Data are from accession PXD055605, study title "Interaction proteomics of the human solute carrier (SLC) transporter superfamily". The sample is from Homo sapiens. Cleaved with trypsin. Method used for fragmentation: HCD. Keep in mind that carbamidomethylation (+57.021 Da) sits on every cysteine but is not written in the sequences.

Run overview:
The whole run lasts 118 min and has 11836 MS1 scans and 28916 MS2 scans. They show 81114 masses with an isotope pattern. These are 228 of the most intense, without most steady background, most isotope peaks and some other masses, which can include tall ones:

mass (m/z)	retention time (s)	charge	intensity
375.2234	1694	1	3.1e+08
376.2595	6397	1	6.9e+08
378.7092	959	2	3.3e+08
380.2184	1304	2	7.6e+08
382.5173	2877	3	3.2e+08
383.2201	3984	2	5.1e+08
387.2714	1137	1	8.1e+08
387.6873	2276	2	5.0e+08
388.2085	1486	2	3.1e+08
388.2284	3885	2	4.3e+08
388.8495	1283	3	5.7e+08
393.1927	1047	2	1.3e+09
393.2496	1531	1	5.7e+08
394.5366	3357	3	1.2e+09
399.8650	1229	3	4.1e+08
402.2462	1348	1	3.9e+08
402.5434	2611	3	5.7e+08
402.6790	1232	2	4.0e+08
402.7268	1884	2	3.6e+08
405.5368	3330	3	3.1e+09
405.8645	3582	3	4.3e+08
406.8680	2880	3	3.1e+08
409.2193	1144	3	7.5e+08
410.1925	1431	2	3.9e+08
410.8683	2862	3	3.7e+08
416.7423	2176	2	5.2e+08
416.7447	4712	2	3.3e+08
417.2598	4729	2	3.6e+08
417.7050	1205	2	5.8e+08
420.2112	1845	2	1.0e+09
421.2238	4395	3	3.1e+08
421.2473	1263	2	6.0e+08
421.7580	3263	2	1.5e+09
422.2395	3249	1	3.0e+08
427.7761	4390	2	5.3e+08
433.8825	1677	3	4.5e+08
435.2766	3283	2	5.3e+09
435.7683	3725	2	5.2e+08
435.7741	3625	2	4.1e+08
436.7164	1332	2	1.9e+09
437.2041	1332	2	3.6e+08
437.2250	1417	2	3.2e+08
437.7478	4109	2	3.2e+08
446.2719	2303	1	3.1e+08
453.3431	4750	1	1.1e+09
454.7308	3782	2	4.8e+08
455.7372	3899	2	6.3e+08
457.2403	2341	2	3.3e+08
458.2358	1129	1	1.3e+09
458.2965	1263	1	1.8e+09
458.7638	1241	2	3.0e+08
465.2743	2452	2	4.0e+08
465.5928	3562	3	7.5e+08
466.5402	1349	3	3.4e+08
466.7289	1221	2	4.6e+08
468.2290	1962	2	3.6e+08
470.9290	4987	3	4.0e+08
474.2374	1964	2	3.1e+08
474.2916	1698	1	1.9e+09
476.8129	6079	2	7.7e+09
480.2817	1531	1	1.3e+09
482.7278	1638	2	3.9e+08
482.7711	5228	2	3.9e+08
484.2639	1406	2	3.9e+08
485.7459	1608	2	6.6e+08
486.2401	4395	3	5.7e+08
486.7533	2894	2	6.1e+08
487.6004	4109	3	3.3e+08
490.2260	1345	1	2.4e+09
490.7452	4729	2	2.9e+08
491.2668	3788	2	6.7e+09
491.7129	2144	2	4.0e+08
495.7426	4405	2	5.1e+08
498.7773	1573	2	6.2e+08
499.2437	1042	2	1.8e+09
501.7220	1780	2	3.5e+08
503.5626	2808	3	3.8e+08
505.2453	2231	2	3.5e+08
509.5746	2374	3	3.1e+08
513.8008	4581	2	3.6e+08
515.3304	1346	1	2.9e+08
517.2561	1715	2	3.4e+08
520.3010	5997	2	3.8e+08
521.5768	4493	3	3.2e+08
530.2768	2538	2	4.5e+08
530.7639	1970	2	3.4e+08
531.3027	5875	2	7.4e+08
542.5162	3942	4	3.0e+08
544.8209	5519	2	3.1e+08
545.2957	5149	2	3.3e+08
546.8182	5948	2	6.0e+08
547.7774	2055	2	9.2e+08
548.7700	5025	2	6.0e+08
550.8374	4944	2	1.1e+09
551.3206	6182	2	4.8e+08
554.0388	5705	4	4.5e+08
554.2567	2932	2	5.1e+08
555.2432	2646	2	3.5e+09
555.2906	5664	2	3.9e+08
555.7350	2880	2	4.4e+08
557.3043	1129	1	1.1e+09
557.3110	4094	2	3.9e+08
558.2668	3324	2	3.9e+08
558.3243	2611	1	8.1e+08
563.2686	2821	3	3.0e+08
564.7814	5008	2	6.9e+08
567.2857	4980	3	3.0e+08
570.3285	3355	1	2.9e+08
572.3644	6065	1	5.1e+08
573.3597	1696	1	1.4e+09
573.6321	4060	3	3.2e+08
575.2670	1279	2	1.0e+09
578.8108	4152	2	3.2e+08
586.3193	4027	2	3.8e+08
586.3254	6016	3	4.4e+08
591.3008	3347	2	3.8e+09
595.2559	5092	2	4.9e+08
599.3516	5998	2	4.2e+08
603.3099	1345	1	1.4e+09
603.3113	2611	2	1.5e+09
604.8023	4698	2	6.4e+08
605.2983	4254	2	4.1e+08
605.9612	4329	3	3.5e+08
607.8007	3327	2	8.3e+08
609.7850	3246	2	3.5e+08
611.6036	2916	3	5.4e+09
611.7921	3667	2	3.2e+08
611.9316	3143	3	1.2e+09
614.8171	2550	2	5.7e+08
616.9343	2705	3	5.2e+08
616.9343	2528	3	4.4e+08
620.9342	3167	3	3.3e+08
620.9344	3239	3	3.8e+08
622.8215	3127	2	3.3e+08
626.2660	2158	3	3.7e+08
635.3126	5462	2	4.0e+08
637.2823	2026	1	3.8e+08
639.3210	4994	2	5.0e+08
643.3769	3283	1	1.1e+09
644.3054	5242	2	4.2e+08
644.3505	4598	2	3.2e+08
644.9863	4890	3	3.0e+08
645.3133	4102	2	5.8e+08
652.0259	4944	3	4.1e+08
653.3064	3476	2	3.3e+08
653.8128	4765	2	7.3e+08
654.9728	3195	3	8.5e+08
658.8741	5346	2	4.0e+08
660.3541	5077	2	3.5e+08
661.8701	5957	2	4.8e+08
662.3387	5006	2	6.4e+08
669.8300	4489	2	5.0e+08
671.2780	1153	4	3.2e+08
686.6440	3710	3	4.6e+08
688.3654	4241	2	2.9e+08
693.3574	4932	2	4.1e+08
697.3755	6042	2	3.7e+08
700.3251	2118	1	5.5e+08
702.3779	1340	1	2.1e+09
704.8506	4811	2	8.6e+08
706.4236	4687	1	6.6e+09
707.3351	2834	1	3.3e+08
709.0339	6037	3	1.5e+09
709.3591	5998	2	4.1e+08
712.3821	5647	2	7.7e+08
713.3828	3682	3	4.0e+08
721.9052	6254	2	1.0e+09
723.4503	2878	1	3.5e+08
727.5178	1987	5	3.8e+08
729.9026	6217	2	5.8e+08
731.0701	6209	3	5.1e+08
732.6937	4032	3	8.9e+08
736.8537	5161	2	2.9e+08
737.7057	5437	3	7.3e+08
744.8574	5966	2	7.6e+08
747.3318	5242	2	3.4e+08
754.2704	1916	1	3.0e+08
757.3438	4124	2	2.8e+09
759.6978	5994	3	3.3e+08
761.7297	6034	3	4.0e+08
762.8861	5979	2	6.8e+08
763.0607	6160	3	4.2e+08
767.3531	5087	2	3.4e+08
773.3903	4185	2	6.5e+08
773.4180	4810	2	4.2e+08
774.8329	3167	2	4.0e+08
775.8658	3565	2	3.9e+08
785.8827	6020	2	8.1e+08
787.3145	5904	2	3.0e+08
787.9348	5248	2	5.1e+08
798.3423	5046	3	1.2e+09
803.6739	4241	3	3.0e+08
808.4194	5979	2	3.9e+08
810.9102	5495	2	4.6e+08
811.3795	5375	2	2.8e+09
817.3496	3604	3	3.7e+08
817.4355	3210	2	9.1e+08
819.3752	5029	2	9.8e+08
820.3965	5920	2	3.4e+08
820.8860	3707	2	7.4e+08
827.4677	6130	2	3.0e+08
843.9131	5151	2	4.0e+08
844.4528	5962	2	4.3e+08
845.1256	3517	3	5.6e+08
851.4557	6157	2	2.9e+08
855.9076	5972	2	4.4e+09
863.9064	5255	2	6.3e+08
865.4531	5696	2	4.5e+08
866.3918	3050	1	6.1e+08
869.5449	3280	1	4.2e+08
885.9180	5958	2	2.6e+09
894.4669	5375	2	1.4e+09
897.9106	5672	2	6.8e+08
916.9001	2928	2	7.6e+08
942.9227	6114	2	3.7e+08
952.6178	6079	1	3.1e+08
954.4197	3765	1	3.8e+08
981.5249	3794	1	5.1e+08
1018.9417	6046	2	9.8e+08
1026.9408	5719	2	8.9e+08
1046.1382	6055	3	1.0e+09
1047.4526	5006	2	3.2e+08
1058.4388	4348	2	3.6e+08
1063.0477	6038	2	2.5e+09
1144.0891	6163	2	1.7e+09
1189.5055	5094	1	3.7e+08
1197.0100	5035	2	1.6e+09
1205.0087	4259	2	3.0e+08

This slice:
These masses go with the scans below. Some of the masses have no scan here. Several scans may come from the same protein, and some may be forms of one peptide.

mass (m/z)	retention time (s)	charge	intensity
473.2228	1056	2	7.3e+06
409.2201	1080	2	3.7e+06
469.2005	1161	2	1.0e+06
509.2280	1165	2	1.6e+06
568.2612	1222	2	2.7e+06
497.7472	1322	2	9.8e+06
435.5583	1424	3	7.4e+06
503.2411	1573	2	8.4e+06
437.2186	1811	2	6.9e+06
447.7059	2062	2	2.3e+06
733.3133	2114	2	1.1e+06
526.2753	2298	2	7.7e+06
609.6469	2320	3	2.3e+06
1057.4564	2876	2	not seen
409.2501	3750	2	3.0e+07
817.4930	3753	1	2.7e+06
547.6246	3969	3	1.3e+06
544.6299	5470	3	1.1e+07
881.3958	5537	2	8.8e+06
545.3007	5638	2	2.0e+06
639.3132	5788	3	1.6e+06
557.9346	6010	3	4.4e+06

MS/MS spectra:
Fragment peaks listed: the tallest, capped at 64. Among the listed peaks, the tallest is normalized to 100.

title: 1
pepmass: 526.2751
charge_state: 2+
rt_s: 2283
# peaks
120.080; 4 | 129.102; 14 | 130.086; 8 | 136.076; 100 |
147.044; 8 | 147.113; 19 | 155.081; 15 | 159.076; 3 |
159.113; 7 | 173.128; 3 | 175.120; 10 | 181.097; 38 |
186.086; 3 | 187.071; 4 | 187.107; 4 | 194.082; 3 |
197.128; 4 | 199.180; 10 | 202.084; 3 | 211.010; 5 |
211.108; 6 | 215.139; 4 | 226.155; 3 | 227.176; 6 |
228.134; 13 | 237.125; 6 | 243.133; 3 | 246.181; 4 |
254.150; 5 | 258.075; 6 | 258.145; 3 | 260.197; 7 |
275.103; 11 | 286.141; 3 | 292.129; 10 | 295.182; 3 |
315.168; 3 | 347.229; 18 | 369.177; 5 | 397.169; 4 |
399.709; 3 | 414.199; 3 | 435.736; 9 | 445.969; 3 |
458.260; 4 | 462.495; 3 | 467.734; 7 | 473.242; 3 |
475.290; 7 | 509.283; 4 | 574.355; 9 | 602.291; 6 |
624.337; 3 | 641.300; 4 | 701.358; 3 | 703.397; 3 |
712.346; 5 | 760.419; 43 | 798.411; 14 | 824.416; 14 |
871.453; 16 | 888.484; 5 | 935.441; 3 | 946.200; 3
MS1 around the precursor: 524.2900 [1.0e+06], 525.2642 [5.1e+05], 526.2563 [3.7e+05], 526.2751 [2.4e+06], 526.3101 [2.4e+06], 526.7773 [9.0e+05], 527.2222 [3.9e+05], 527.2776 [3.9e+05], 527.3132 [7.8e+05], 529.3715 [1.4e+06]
Fragment ions:
- y1-H2O, 129.102
- y1-NH3, 130.086
- imm. Y, 136.076
- y1, 147.113
- internal GE-CO, 159.076
- internal QG, 186.086
- internal GE, 187.071
- internal VQ, 228.134
- y2, 260.197
- b2-NH3, 275.103
- internal GEV, 286.141
- b2, 292.129
- internal VQS, 315.168
- y3, 347.229
- internal QGEV, 414.199
- y8-H2O^2+, 435.736
- y4-NH3, 458.260
- y4, 475.290
- y5, 574.355
- y6, 703.397
- y7, 760.419
- y8-NH3, 871.453
- y8, 888.484
Call: YQGEVQSLK
Chance of being right: 99%

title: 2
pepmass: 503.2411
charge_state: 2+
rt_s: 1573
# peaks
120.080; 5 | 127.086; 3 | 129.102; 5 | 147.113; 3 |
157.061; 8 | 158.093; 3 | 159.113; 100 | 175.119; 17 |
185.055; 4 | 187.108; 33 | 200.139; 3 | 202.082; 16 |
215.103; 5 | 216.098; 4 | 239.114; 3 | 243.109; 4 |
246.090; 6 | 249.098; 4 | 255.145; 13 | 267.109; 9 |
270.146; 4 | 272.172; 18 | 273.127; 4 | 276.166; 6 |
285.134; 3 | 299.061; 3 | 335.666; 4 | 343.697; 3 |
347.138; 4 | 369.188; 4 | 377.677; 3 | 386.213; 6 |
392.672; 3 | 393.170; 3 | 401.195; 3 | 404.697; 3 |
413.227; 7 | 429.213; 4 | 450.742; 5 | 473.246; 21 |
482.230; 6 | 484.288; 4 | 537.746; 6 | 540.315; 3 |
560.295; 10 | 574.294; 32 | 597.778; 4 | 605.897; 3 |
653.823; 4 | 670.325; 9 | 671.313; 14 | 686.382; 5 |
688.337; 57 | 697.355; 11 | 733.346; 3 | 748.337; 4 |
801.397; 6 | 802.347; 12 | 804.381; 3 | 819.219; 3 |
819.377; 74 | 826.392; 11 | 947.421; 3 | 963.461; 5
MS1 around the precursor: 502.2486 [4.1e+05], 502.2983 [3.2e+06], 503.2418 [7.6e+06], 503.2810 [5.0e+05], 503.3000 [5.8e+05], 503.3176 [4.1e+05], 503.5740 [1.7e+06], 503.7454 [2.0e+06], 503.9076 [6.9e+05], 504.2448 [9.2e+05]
Fragment ions:
- y1-NH3, 158.093
- a2, 159.113
- y1, 175.119
- b2, 187.108
- internal SN, 202.082
- internal NT, 216.098
- internal MN, 246.090
- y2-NH3, 255.145
- y2, 272.172
- y6-H2O^2+, 335.666
- internal MNT, 347.138
- y3-NH3, 369.188
- y3, 386.213
- y4, 473.246
- y5, 574.294
- y6-H2O, 670.325
- y6-NH3, 671.313
- y6, 688.337
- y7-NH3, 802.347
- y7, 819.377
Call: SVMNTSNPR
Chance of being right: 99%

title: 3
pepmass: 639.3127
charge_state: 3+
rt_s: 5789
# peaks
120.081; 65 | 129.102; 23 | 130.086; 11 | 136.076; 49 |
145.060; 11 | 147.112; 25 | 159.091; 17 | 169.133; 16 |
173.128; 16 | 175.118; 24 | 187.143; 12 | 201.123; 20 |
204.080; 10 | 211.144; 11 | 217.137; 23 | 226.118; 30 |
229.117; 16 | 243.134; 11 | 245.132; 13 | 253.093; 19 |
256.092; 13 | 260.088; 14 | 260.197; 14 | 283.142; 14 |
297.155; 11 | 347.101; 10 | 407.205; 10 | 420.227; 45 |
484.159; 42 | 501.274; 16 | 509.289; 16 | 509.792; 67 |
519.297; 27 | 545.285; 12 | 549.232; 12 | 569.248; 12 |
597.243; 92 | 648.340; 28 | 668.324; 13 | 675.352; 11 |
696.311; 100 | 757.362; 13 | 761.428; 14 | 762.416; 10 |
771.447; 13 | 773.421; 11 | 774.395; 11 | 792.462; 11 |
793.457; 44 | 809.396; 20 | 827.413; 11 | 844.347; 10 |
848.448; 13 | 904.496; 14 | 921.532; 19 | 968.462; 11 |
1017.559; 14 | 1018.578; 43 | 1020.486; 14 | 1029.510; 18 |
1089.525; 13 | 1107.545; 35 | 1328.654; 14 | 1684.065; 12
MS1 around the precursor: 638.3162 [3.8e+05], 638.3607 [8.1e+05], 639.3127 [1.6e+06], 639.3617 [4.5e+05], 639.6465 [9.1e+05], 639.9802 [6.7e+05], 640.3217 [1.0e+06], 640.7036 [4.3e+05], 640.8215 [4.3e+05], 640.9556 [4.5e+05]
Fragment ions:
- y1-H2O, 129.102
- y1-NH3, 130.086
- y1, 147.112
- b2, 253.093
- internal SGD, 260.088
- y2, 260.197
- internal DCA, 347.101
- y3, 420.227
- b4, 484.159
- y4, 519.297
- b11-H2O^2+, 569.248
- b5, 597.243
- y5, 648.340
- b6, 696.311
- y6, 761.428
- b7, 809.396
- y7, 848.448
- y9, 1020.486
- y10-H2O, 1089.525
- y10, 1107.545
Call: HDCALVISGDSLEVCLK
Chance of being right: 99%

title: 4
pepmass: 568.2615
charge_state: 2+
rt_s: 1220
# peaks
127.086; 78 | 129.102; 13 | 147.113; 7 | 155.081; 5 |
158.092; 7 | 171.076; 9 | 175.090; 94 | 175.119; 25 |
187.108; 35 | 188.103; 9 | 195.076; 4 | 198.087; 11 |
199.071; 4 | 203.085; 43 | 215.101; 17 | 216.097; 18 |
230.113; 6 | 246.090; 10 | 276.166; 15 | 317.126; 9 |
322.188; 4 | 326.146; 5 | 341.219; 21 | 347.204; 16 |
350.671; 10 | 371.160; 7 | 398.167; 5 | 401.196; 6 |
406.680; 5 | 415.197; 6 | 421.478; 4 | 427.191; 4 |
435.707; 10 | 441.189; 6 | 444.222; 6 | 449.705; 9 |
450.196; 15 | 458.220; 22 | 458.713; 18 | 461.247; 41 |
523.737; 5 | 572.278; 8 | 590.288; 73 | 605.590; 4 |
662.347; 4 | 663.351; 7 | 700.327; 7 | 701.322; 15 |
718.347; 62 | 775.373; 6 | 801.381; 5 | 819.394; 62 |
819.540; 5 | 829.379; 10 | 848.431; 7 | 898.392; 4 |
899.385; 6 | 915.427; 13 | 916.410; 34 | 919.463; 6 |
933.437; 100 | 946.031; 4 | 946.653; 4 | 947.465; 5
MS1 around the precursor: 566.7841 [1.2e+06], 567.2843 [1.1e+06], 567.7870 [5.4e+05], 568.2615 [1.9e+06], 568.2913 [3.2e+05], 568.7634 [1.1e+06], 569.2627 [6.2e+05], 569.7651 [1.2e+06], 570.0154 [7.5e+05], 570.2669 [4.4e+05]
Fragment ions:
- y1-NH3, 158.092
- a2, 175.090
- y1, 175.119
- internal NT-CO, 188.103
- internal NT-H2O, 198.087
- b2, 203.085
- internal NT, 216.097
- internal TQ, 230.113
- internal MN, 246.090
- y2, 276.166
- b3, 317.126
- y3, 347.204
- y6-H2O^2+, 350.671
- y7-H2O^2+, 401.196
- y4-NH3, 444.222
- y8-H2O^2+, 458.220
- y8-NH3^2+, 458.713
- y4, 461.247
- y9-H2O^2+, 523.737
- y5-H2O, 572.278
- y5, 590.288
- y6-NH3, 701.322
- y6, 718.347
- y7-H2O, 801.381
- y7, 819.394
- y8-H2O, 915.427
- y8-NH3, 916.410
- y8, 933.437
Call: AMNTQENATR
Chance of being right: 99%

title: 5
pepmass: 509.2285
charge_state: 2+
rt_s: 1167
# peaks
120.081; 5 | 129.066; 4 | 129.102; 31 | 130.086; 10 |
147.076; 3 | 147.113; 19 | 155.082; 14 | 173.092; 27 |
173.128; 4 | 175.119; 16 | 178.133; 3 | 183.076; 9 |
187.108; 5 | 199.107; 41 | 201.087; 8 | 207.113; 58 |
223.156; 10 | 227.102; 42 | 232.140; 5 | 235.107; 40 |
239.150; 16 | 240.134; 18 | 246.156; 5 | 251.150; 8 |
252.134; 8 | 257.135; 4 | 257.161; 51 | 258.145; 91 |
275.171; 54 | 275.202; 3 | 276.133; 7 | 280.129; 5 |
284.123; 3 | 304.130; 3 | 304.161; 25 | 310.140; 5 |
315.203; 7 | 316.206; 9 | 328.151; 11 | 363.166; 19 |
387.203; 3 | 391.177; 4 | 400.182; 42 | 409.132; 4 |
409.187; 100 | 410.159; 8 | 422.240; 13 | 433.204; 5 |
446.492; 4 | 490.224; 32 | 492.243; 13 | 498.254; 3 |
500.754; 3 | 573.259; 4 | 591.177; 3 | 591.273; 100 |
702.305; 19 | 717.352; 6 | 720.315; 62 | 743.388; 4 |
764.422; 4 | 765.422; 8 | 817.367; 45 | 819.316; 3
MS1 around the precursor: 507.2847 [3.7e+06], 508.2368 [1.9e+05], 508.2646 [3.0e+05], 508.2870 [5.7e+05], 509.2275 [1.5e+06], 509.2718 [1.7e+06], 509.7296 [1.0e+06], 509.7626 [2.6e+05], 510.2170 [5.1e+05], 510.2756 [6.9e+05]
Fragment ions:
- a2, 173.092
- y1, 175.119
- b2-H2O, 183.076
- internal PE-CO, 199.107
- b2, 201.087
- internal PE, 227.102
- b3-H2O, 280.129
- y2, 304.161
- internal PET-H2O, 310.140
- internal PET, 328.151
- y7-H2O^2+, 400.182
- y7^2+, 409.187
- y3, 433.204
- y4, 490.224
- y5-H2O, 573.259
- y5, 591.273
- y6-H2O, 702.305
- y6, 720.315
- y7, 817.367
Call: EAPETGEER
Chance of being right: 99%

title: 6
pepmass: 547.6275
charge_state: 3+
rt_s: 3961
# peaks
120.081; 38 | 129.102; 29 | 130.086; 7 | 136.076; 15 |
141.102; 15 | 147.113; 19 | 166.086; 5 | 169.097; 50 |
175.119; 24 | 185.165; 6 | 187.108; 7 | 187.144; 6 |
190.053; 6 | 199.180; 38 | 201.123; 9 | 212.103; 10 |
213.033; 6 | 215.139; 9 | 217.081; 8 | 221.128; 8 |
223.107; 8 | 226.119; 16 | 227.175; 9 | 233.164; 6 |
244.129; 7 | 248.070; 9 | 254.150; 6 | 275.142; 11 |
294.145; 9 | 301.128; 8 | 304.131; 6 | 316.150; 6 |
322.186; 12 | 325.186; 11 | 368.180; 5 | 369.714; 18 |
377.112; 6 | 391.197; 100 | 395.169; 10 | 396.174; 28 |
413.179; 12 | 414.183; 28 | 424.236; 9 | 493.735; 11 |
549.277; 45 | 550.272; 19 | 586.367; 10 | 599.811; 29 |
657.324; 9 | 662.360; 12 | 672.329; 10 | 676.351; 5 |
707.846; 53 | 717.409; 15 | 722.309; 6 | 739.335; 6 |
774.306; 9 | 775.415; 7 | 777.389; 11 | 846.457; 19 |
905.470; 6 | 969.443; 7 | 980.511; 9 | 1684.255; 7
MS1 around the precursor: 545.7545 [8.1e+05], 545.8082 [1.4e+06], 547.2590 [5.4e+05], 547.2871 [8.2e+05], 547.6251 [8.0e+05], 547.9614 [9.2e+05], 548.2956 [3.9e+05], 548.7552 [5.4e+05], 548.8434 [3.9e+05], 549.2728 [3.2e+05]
Fragment ions:
- y1, 175.119
- a2, 199.180
- b2, 227.175
- internal TDV, 316.150
- y8^2+, 493.735
- y9^2+, 550.272
- y10^2+, 599.811
- y11^2+, 657.324
- y12^2+, 707.846
- y8-NH3, 969.443
Call: IITDVIGNPEEERR
Chance of being right: 90%

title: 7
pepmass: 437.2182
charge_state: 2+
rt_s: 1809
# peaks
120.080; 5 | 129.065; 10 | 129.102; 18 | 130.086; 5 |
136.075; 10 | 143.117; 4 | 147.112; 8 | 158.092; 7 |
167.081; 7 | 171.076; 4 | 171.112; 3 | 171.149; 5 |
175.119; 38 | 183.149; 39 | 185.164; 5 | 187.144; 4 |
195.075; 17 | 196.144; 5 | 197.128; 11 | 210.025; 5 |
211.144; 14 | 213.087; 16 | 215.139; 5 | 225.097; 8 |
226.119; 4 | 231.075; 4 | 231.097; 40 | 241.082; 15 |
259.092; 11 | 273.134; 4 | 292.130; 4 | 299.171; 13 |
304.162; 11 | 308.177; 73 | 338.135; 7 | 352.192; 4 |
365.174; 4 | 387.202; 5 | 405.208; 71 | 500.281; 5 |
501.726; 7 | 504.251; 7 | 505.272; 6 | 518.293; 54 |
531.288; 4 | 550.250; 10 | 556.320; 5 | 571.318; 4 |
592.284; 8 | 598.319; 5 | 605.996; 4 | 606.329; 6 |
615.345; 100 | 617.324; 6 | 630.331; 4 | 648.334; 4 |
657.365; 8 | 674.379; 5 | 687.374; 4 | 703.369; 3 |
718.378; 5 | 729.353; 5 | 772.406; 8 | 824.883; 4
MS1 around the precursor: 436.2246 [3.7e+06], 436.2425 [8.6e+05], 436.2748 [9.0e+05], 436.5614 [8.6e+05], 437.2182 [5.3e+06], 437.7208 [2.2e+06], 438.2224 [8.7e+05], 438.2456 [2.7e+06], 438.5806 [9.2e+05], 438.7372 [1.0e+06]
Fragment ions:
- y1-NH3, 158.092
- y1, 175.119
- internal PL-CO, 183.149
- internal LT-CO, 187.144
- internal LT-H2O, 197.128
- internal PL, 211.144
- internal LT, 215.139
- a2, 231.097
- b2-H2O, 241.082
- b2, 259.092
- y5-H2O^2+, 299.171
- y2, 304.162
- y5^2+, 308.177
- b3-H2O, 338.135
- y3-H2O, 387.202
- y3, 405.208
- y4-H2O, 500.281
- y4, 518.293
- y5-NH3, 598.319
- y5, 615.345
Call: EEPLTER
Chance of being right: 99%

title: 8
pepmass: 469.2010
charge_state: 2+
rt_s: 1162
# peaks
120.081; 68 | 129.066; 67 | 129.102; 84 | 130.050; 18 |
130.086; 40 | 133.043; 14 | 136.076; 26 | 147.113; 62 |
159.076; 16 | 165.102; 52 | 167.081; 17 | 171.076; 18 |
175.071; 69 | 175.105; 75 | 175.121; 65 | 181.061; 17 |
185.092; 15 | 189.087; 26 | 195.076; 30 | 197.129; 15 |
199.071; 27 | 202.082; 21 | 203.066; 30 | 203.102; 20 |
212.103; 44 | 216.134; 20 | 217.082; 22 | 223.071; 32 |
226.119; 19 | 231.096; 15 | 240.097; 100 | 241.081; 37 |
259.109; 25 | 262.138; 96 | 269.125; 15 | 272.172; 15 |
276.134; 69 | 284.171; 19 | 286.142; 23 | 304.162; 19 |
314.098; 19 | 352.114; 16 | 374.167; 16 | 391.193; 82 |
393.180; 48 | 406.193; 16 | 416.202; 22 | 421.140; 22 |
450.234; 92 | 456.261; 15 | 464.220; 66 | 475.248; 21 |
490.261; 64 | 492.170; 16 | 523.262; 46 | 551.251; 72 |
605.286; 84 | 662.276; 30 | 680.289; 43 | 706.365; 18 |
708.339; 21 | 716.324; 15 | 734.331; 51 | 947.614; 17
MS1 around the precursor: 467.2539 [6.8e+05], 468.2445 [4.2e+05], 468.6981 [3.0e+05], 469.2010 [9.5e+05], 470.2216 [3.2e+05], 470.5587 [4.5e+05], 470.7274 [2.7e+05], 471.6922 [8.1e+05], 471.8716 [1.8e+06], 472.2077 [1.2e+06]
Fragment ions:
- y1-H2O, 129.102
- y1-NH3, 130.086
- y1, 147.113
- b2-H2O, 240.097
- b2-NH3, 241.081
- y2, 262.138
- y3, 393.180
- y4, 464.220
- y5, 551.251
- y6-H2O, 662.276
- y6, 680.289
Call: EQESAMDK
Chance of being right: 99%

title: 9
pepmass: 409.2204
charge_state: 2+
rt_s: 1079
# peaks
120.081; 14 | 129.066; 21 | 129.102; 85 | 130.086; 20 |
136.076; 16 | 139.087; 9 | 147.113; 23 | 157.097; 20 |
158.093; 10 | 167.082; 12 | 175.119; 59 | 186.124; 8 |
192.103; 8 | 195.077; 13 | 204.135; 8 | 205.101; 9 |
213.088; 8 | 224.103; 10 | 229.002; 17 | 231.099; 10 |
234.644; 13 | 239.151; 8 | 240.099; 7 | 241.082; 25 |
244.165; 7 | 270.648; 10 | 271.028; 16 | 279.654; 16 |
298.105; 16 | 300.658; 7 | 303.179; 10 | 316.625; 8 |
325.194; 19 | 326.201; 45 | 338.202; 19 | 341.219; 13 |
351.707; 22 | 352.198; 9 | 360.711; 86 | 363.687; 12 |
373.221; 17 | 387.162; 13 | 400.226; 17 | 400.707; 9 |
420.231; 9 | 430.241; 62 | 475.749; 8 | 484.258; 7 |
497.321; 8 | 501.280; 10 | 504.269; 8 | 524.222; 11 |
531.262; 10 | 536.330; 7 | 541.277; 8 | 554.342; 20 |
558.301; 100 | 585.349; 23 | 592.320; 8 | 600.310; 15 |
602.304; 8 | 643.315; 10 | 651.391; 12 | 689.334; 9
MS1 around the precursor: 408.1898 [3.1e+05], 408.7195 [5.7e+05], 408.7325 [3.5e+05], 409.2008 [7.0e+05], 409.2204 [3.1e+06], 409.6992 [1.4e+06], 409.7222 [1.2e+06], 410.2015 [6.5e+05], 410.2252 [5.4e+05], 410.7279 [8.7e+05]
Fragment ions:
- y1-NH3, 158.093
- y1, 175.119
- y5-H2O^2+, 270.648
- y5^2+, 279.654
- y2, 303.179
- precursor-NH3^2+, 400.707
- y5-NH3, 541.277
- y5, 558.301
- b6, 643.315
- y6, 689.334
Call: KMPASQR
Chance of being right: 95%

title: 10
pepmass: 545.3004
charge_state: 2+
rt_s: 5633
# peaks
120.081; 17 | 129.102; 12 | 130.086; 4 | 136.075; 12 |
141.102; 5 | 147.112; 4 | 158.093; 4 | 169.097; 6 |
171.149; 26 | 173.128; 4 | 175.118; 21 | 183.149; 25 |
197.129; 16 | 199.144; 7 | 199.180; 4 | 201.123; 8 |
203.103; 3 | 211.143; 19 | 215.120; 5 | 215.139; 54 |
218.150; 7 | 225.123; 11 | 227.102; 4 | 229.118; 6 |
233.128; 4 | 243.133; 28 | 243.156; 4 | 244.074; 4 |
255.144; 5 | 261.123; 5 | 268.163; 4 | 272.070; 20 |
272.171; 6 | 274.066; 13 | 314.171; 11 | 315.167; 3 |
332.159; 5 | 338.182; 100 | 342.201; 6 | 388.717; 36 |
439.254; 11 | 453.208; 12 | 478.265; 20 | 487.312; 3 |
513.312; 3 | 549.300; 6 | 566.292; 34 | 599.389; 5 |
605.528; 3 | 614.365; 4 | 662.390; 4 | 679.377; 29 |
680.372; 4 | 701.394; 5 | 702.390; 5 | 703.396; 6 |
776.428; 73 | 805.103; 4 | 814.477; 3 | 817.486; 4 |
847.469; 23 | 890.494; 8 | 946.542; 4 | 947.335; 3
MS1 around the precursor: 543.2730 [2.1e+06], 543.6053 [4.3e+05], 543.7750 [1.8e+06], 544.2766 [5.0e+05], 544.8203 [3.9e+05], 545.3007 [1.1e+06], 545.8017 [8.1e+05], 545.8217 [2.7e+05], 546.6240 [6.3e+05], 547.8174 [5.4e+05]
Fragment ions:
- imm. Y, 136.075
- y1-NH3, 158.093
- y1, 175.118
- a2, 215.139
- b2-H2O, 225.123
- b2, 243.133
- y2-NH3, 255.144
- y2, 272.171
- b3, 314.171
- internal ILD, 342.201
- y6^2+, 388.717
- internal ILDP, 439.254
- b6, 703.396
- y6, 776.428
- y7, 847.469
Call: LEAYILDPR
Chance of being right: 85%

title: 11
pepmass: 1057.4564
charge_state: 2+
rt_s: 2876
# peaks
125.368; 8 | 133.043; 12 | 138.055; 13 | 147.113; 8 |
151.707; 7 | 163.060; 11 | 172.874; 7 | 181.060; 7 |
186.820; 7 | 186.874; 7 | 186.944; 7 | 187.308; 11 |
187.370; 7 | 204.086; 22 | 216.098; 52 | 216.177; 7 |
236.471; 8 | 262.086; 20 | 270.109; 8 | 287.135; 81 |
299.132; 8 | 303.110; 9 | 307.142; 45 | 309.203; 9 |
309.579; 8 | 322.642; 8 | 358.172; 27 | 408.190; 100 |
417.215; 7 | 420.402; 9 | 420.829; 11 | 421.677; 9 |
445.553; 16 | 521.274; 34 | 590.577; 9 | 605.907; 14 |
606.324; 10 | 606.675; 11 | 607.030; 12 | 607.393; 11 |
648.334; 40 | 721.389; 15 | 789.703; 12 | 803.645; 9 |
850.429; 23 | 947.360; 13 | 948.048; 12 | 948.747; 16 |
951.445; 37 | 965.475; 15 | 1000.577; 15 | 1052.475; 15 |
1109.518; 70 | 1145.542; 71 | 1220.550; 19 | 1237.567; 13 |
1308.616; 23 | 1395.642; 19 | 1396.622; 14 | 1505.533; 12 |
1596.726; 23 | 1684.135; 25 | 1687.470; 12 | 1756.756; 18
Fragment ions:
- imm. C(cam), 133.043
- y1, 147.113
- b2, 216.098
- internal TC, 262.086
- b3-NH3, 270.109
- b3, 287.135
- internal AAC, 303.110
- y2, 307.142
- b4, 358.172
- y3, 408.190
- y4, 521.274
- y6, 721.389
- y7, 850.429
- y8, 965.475
- y9, 1052.475
- y10, 1109.518
- y11-NH3, 1220.550
- y11, 1237.567
- y12, 1308.616
- y13, 1395.642
- y15, 1596.726
- y16, 1756.756
Call: SQAACSNSAQGSDESLITCK
Chance of being right: 99%

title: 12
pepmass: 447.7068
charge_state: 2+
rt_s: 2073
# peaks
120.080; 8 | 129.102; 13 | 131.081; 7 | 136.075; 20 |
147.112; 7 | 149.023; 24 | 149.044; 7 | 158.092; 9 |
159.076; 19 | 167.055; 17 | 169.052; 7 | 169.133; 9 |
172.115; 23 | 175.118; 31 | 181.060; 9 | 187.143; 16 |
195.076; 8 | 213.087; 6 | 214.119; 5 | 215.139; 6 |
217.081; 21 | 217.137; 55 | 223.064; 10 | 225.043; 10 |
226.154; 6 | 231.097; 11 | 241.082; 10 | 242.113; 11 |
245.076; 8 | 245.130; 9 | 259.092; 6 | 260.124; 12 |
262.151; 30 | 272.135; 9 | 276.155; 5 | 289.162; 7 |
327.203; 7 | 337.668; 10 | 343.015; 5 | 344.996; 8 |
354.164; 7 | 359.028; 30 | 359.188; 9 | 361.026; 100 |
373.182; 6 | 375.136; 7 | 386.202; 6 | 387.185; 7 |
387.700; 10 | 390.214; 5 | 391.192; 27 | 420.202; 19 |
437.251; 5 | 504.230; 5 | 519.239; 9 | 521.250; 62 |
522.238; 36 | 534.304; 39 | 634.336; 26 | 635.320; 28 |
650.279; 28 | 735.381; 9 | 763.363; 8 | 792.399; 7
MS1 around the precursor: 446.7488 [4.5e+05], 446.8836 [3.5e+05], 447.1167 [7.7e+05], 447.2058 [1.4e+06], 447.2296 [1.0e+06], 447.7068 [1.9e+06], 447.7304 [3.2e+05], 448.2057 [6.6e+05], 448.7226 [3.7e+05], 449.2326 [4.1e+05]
Fragment ions:
- y1-H2O, 129.102
- y1, 147.112
- a2, 217.137
- b2, 245.130
- y4^2+, 260.124
- y2, 276.155
- y6-H2O^2+, 373.182
- y3-H2O, 386.202
- y3-NH3, 387.185
- y4, 519.239
- y5, 650.279
- y6, 763.363
Call: MIMDQEK
Chance of being right: 85%
Competing matches: EELMESR selected as M+1 10%
Another sequence also explains some of the peaks.

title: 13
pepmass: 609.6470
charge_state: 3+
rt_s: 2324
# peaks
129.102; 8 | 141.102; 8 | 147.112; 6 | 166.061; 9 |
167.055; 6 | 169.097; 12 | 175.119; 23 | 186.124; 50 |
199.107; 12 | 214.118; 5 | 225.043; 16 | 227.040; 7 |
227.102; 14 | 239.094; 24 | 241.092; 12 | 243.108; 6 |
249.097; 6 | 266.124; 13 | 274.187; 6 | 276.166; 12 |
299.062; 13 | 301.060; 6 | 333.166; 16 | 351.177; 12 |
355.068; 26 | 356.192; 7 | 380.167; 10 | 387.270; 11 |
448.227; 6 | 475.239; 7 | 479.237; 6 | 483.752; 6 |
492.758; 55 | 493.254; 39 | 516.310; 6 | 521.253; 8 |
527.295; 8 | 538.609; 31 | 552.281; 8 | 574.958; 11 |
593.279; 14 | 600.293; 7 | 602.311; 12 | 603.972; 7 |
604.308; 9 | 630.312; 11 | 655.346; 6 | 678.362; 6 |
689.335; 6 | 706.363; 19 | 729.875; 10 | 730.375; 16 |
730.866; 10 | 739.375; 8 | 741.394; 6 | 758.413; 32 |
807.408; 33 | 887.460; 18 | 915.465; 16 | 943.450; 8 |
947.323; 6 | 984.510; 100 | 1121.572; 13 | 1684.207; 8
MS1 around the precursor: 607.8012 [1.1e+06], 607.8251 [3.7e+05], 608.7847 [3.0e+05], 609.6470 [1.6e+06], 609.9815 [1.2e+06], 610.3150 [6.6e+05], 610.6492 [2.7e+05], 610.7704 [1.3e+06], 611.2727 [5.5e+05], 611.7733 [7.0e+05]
Fragment ions:
- y1, 175.119
- a2, 186.124
- internal PE-CO, 199.107
- b2, 214.118
- internal PE, 227.102
- internal QN, 243.108
- internal HQ, 266.124
- y2, 274.187
- b3-H2O, 333.166
- b3, 351.177
- internal QNI, 356.192
- internal HQN, 380.167
- y3, 387.270
- b4, 479.237
- y8-H2O^2+, 483.752
- y8^2+, 492.758
- internal HQNI, 493.254
- y4, 516.310
- y13^3+, 538.609
- y9-H2O^2+, 552.281
- b5, 593.279
- precursor-NH3^3+, 603.972
- precursor-NH3^3+ isotope, 604.308
- b6-NH3, 689.335
- b6, 706.363
- y12-H2O^2+, 729.875
- y12-H2O^2+ isotope, 730.375
- y6-NH3, 741.394
- y6, 758.413
- y13^2+, 807.408
- y7, 887.460
- y8, 984.510
- y9, 1121.572
Call: NVHQNIHPENQELVR
Chance of being right: 99%

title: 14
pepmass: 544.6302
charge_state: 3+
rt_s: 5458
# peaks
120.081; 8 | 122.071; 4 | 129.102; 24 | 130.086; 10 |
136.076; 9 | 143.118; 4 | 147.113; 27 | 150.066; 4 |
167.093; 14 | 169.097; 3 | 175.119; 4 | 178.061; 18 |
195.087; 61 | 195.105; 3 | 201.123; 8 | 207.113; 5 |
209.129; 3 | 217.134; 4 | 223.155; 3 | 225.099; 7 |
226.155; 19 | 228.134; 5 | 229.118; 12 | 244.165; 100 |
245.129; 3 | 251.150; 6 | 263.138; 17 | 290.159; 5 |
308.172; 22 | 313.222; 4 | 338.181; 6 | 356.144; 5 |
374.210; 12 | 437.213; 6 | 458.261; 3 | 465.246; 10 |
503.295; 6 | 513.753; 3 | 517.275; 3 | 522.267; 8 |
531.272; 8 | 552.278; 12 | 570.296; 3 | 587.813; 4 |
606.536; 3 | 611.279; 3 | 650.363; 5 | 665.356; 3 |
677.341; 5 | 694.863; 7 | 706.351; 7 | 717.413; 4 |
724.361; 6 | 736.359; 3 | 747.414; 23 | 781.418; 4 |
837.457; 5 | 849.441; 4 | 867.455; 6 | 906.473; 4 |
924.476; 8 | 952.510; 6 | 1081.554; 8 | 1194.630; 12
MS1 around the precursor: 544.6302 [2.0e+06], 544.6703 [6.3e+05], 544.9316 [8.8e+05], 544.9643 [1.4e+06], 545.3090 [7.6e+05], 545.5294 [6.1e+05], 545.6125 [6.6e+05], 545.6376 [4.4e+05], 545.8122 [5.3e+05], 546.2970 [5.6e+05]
Fragment ions:
- y1-H2O, 129.102
- y1-NH3, 130.086
- y1, 147.113
- a2, 167.093
- b2, 195.087
- internal SL, 201.123
- internal HL-CO, 223.155
- internal SH, 225.099
- y2-H2O, 226.155
- y2, 244.165
- internal HL, 251.150
- b3-H2O, 290.159
- b3, 308.172
- internal LSH, 338.181
- b4, 437.213
- y4, 458.261
- internal HLVD, 465.246
- b10-H2O^2+, 522.267
- b10^2+, 531.272
- b11^2+, 587.813
- b6, 611.279
- b13^2+, 694.863
- b7-H2O, 706.351
- b7, 724.361
- b9-H2O, 906.473
- b9, 924.476
Call: GHLESSLLSHLVDPK
Chance of being right: 99%

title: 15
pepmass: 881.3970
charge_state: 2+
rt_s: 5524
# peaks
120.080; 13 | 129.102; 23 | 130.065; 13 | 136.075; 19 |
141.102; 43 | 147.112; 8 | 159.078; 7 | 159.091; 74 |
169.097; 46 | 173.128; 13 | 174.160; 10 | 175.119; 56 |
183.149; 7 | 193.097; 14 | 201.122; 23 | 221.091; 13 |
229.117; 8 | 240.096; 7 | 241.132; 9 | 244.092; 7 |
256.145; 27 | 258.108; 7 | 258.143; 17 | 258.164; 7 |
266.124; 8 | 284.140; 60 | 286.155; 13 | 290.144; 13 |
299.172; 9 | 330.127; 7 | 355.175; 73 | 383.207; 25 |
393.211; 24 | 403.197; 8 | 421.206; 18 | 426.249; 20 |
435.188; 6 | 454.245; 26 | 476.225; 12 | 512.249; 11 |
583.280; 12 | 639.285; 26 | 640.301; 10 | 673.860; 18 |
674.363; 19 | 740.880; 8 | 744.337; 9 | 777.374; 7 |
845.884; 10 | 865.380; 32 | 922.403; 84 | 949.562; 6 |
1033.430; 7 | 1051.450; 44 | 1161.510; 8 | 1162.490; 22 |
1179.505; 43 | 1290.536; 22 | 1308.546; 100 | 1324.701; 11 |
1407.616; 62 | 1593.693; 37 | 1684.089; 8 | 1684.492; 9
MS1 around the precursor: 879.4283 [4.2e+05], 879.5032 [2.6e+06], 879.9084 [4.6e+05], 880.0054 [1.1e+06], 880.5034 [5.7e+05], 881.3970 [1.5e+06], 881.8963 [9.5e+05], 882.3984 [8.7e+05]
Fragment ions:
- imm. Y, 136.075
- a2, 141.102
- imm. W, 159.091
- b2, 169.097
- y1, 175.119
- internal VE-CO, 201.122
- internal VE, 229.117
- internal EQ-H2O, 240.096
- internal PW-CO, 256.145
- internal EQ, 258.108
- internal PW, 284.140
- internal WV, 286.155
- y2, 290.144
- b3, 355.175
- internal PWV, 383.207
- a4, 426.249
- b4, 454.245
- y3, 476.225
- internal PWVE, 512.249
- b5, 583.280
- y4, 639.285
- y13^2+, 845.884
- y6, 865.380
- y7, 922.403
- y8-H2O, 1033.430
- y8, 1051.450
- y9, 1179.505
- y10-H2O, 1290.536
- y10, 1308.546
- y11, 1407.616
- y12, 1593.693
Call: APWVEQEGPEYWDR
Chance of being right: 99%

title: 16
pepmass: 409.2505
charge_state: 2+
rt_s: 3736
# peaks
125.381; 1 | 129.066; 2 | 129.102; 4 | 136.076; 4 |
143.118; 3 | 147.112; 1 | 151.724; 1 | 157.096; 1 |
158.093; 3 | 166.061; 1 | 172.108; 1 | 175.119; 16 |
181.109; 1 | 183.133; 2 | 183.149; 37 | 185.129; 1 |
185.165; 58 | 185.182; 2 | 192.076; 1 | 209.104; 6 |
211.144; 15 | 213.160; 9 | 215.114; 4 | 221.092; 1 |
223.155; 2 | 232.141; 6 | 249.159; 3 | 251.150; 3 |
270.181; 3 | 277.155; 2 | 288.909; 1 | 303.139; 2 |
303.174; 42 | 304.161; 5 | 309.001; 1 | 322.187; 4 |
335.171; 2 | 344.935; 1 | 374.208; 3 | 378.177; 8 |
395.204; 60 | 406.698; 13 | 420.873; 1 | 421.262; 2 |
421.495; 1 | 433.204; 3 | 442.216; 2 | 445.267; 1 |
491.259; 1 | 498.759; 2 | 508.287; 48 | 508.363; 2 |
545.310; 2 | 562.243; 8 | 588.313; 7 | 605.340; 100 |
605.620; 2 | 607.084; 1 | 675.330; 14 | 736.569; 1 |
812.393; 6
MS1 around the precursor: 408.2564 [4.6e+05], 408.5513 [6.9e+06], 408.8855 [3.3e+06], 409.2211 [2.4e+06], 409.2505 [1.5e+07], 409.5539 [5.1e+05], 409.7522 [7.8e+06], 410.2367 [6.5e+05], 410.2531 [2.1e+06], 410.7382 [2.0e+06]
Fragment ions:
- imm. Y, 136.076
- y1-NH3, 158.093
- y1, 175.119
- internal IP-CO, 183.149
- a2, 185.165
- internal IP, 211.144
- b2, 213.160
- y2-NH3, 215.114
- internal YG, 221.092
- y2, 232.141
- internal LY-CO, 249.159
- internal LY, 277.155
- y5^2+, 303.174
- internal PLY, 374.208
- y3-NH3, 378.177
- y3, 395.204
- y4-NH3, 491.259
- y4, 508.287
- y5-NH3, 588.313
- y5, 605.340
Call: VIPLYGR
Chance of being right: 98%

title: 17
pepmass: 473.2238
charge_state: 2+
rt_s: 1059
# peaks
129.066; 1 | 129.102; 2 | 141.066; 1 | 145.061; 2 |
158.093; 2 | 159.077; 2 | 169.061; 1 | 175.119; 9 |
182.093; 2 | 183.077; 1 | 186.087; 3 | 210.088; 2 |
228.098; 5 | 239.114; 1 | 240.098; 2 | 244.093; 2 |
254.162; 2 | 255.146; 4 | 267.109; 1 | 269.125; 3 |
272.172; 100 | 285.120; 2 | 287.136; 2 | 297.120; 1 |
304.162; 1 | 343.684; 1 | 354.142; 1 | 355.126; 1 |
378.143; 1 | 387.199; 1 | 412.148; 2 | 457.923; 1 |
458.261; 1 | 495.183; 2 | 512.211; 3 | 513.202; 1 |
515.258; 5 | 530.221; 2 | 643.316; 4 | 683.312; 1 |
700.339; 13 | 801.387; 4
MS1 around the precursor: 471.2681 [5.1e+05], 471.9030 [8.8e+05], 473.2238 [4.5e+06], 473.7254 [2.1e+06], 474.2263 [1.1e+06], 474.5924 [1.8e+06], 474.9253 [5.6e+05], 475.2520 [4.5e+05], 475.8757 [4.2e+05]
Fragment ions:
- internal TG-H2O, 141.066
- b2, 145.061
- y1-NH3, 158.093
- internal TG, 159.077
- y1, 175.119
- internal GQ, 186.087
- b3-H2O, 228.098
- internal QD, 244.093
- y2-H2O, 254.162
- y2-NH3, 255.146
- internal TGQ-H2O, 269.125
- y2, 272.172
- b4-H2O, 285.120
- internal TGQ, 287.136
- y3, 387.199
- y4, 515.258
- y5, 643.316
- y6-NH3, 683.312
- y6, 700.339
- y7, 801.387
Call: GSTGQQDPR
Chance of being right: 99%

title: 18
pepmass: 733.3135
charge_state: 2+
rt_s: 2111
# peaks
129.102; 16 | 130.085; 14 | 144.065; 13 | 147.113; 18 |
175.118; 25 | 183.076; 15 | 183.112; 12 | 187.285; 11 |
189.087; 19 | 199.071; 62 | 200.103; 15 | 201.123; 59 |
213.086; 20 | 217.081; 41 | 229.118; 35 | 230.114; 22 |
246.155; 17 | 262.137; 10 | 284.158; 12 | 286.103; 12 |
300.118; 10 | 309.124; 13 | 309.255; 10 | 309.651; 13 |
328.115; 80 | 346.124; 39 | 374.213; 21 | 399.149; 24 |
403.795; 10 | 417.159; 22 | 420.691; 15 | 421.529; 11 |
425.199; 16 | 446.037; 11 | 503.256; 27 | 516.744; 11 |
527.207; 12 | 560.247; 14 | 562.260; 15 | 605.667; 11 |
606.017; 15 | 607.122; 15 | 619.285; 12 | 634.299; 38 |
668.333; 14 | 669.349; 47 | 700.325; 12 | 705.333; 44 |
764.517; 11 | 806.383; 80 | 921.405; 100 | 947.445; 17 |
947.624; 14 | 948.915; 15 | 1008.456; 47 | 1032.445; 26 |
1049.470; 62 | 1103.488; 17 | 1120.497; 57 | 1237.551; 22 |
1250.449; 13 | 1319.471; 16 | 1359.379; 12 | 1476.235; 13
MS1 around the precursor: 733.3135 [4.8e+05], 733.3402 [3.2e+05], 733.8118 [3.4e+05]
Fragment ions:
- y1, 175.118
- a2, 189.087
- b2-H2O, 199.071
- internal AQ, 200.103
- b2, 217.081
- y2, 246.155
- b3-H2O, 328.115
- b3, 346.124
- y3, 374.213
- b4-H2O, 399.149
- b4, 417.159
- y4, 503.256
- b5-H2O, 527.207
- y5, 634.299
- y6, 705.333
- y7, 806.383
- y8, 921.405
- y9-NH3, 1032.445
- y9, 1049.470
- y10, 1120.497
Call: DTEAQDTAMEQAR
Chance of being right: 99%

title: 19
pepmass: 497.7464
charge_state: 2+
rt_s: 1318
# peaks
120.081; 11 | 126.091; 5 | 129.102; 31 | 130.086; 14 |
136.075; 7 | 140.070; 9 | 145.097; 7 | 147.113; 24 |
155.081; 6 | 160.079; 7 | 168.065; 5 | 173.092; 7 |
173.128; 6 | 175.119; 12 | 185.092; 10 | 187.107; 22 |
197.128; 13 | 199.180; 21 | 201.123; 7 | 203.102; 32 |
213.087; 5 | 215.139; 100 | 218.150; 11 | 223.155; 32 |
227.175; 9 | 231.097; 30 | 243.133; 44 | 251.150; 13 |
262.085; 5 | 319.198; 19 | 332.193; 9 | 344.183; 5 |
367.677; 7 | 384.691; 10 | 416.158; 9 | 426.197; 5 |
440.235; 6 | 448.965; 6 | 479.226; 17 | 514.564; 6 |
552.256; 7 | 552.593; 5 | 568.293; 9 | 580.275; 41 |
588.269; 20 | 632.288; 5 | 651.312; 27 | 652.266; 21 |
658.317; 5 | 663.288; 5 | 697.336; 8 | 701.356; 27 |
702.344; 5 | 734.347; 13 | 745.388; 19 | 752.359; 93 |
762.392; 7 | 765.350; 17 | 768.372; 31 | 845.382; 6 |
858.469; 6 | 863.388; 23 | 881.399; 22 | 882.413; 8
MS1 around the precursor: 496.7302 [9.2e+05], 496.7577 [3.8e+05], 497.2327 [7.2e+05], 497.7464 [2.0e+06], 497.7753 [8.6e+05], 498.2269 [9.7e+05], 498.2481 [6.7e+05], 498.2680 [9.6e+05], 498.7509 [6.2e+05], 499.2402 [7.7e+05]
Fragment ions:
- y1-H2O, 129.102
- y1-NH3, 130.086
- internal TA-CO, 145.097
- y1, 147.113
- internal TA-H2O, 155.081
- internal TA, 173.092
- y2-NH3, 201.123
- internal ET-CO, 203.102
- internal ET-H2O, 213.087
- a2, 215.139
- y2, 218.150
- internal ET, 231.097
- b2, 243.133
- internal TC, 262.085
- y3, 319.198
- b3, 344.183
- y7-H2O^2+, 367.677
- y4, 479.226
- y5, 580.275
- y6, 651.312
- y7-H2O, 734.347
- y7, 752.359
- y8-H2O, 863.388
- y8, 881.399
Call: LETATCTAK
Chance of being right: 99%

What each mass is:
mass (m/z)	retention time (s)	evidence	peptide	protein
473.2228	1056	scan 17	GSTGQQDPR	RNF185
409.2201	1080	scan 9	KMPASQR	BLM
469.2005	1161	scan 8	EQESAMDK	GTF3C1
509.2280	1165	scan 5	EAPETGEER	NOP9
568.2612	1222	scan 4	AMNTQENATR	ABCB6
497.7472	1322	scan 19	LETATCTAK	ATP9A
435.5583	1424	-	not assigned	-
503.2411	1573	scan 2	SVMNTSNPR	ATP9A
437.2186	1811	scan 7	EEPLTER	PIGM
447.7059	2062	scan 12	MIMDQEK	GTF3C1
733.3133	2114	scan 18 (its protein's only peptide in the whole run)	DTEAQDTAMEQAR	HAUS5 (rests on one peptide)
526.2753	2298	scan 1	YQGEVQSLK	RNF170
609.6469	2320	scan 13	NVHQNIHPENQELVR	RNF170
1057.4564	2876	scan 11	SQAACSNSAQGSDESLITCK	HLA-C
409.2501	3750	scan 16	VIPLYGR	RNF185
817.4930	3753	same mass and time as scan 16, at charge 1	VIPLYGR	RNF185
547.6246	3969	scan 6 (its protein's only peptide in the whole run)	IITDVIGNPEEERR	SMARCD2 (rests on one peptide)
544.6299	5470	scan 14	GHLESSLLSHLVDPK	B3GAT3
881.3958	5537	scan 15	APWVEQEGPEYWDR	HLA-C
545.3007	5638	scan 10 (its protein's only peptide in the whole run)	LEAYILDPR	CPAMD8 (rests on one peptide)
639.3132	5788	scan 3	HDCALVISGDSLEVCLK	ATP9A (or a close relative)
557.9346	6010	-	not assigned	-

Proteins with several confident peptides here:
- Scans 1 and 13: 2 peptides of E3 ubiquitin-protein ligase RNF170 (RNF170, Q96K19). These scans cover residues 4-12 and 47-61 of its 258 residues.
- Scans 2, 3 and 19: 3 peptides of Probable phospholipid-transporting ATPase IIA (ATP9A, O75110). These scans cover residues 282-290, 681-689 and 723-739 of its 1047 residues. 1 of the peptides could also come from a close relative.
- Scans 8 and 12: 2 peptides of General transcription factor 3C polypeptide 1 (GTF3C1, Q12789). These scans cover residues 640-646 and 1077-1084 of its 2109 residues.
- Scans 11 and 15: 2 peptides of HLA class I histocompatibility antigen, C alpha chain (HLA-C, P10321). These scans cover residues 73-86 and 346-365 of its 366 residues.
- Scans 16 and 17: 2 peptides of E3 ubiquitin-protein ligase RNF185 (RNF185, Q96GF1). These scans cover residues 88-103 of its 192 residues.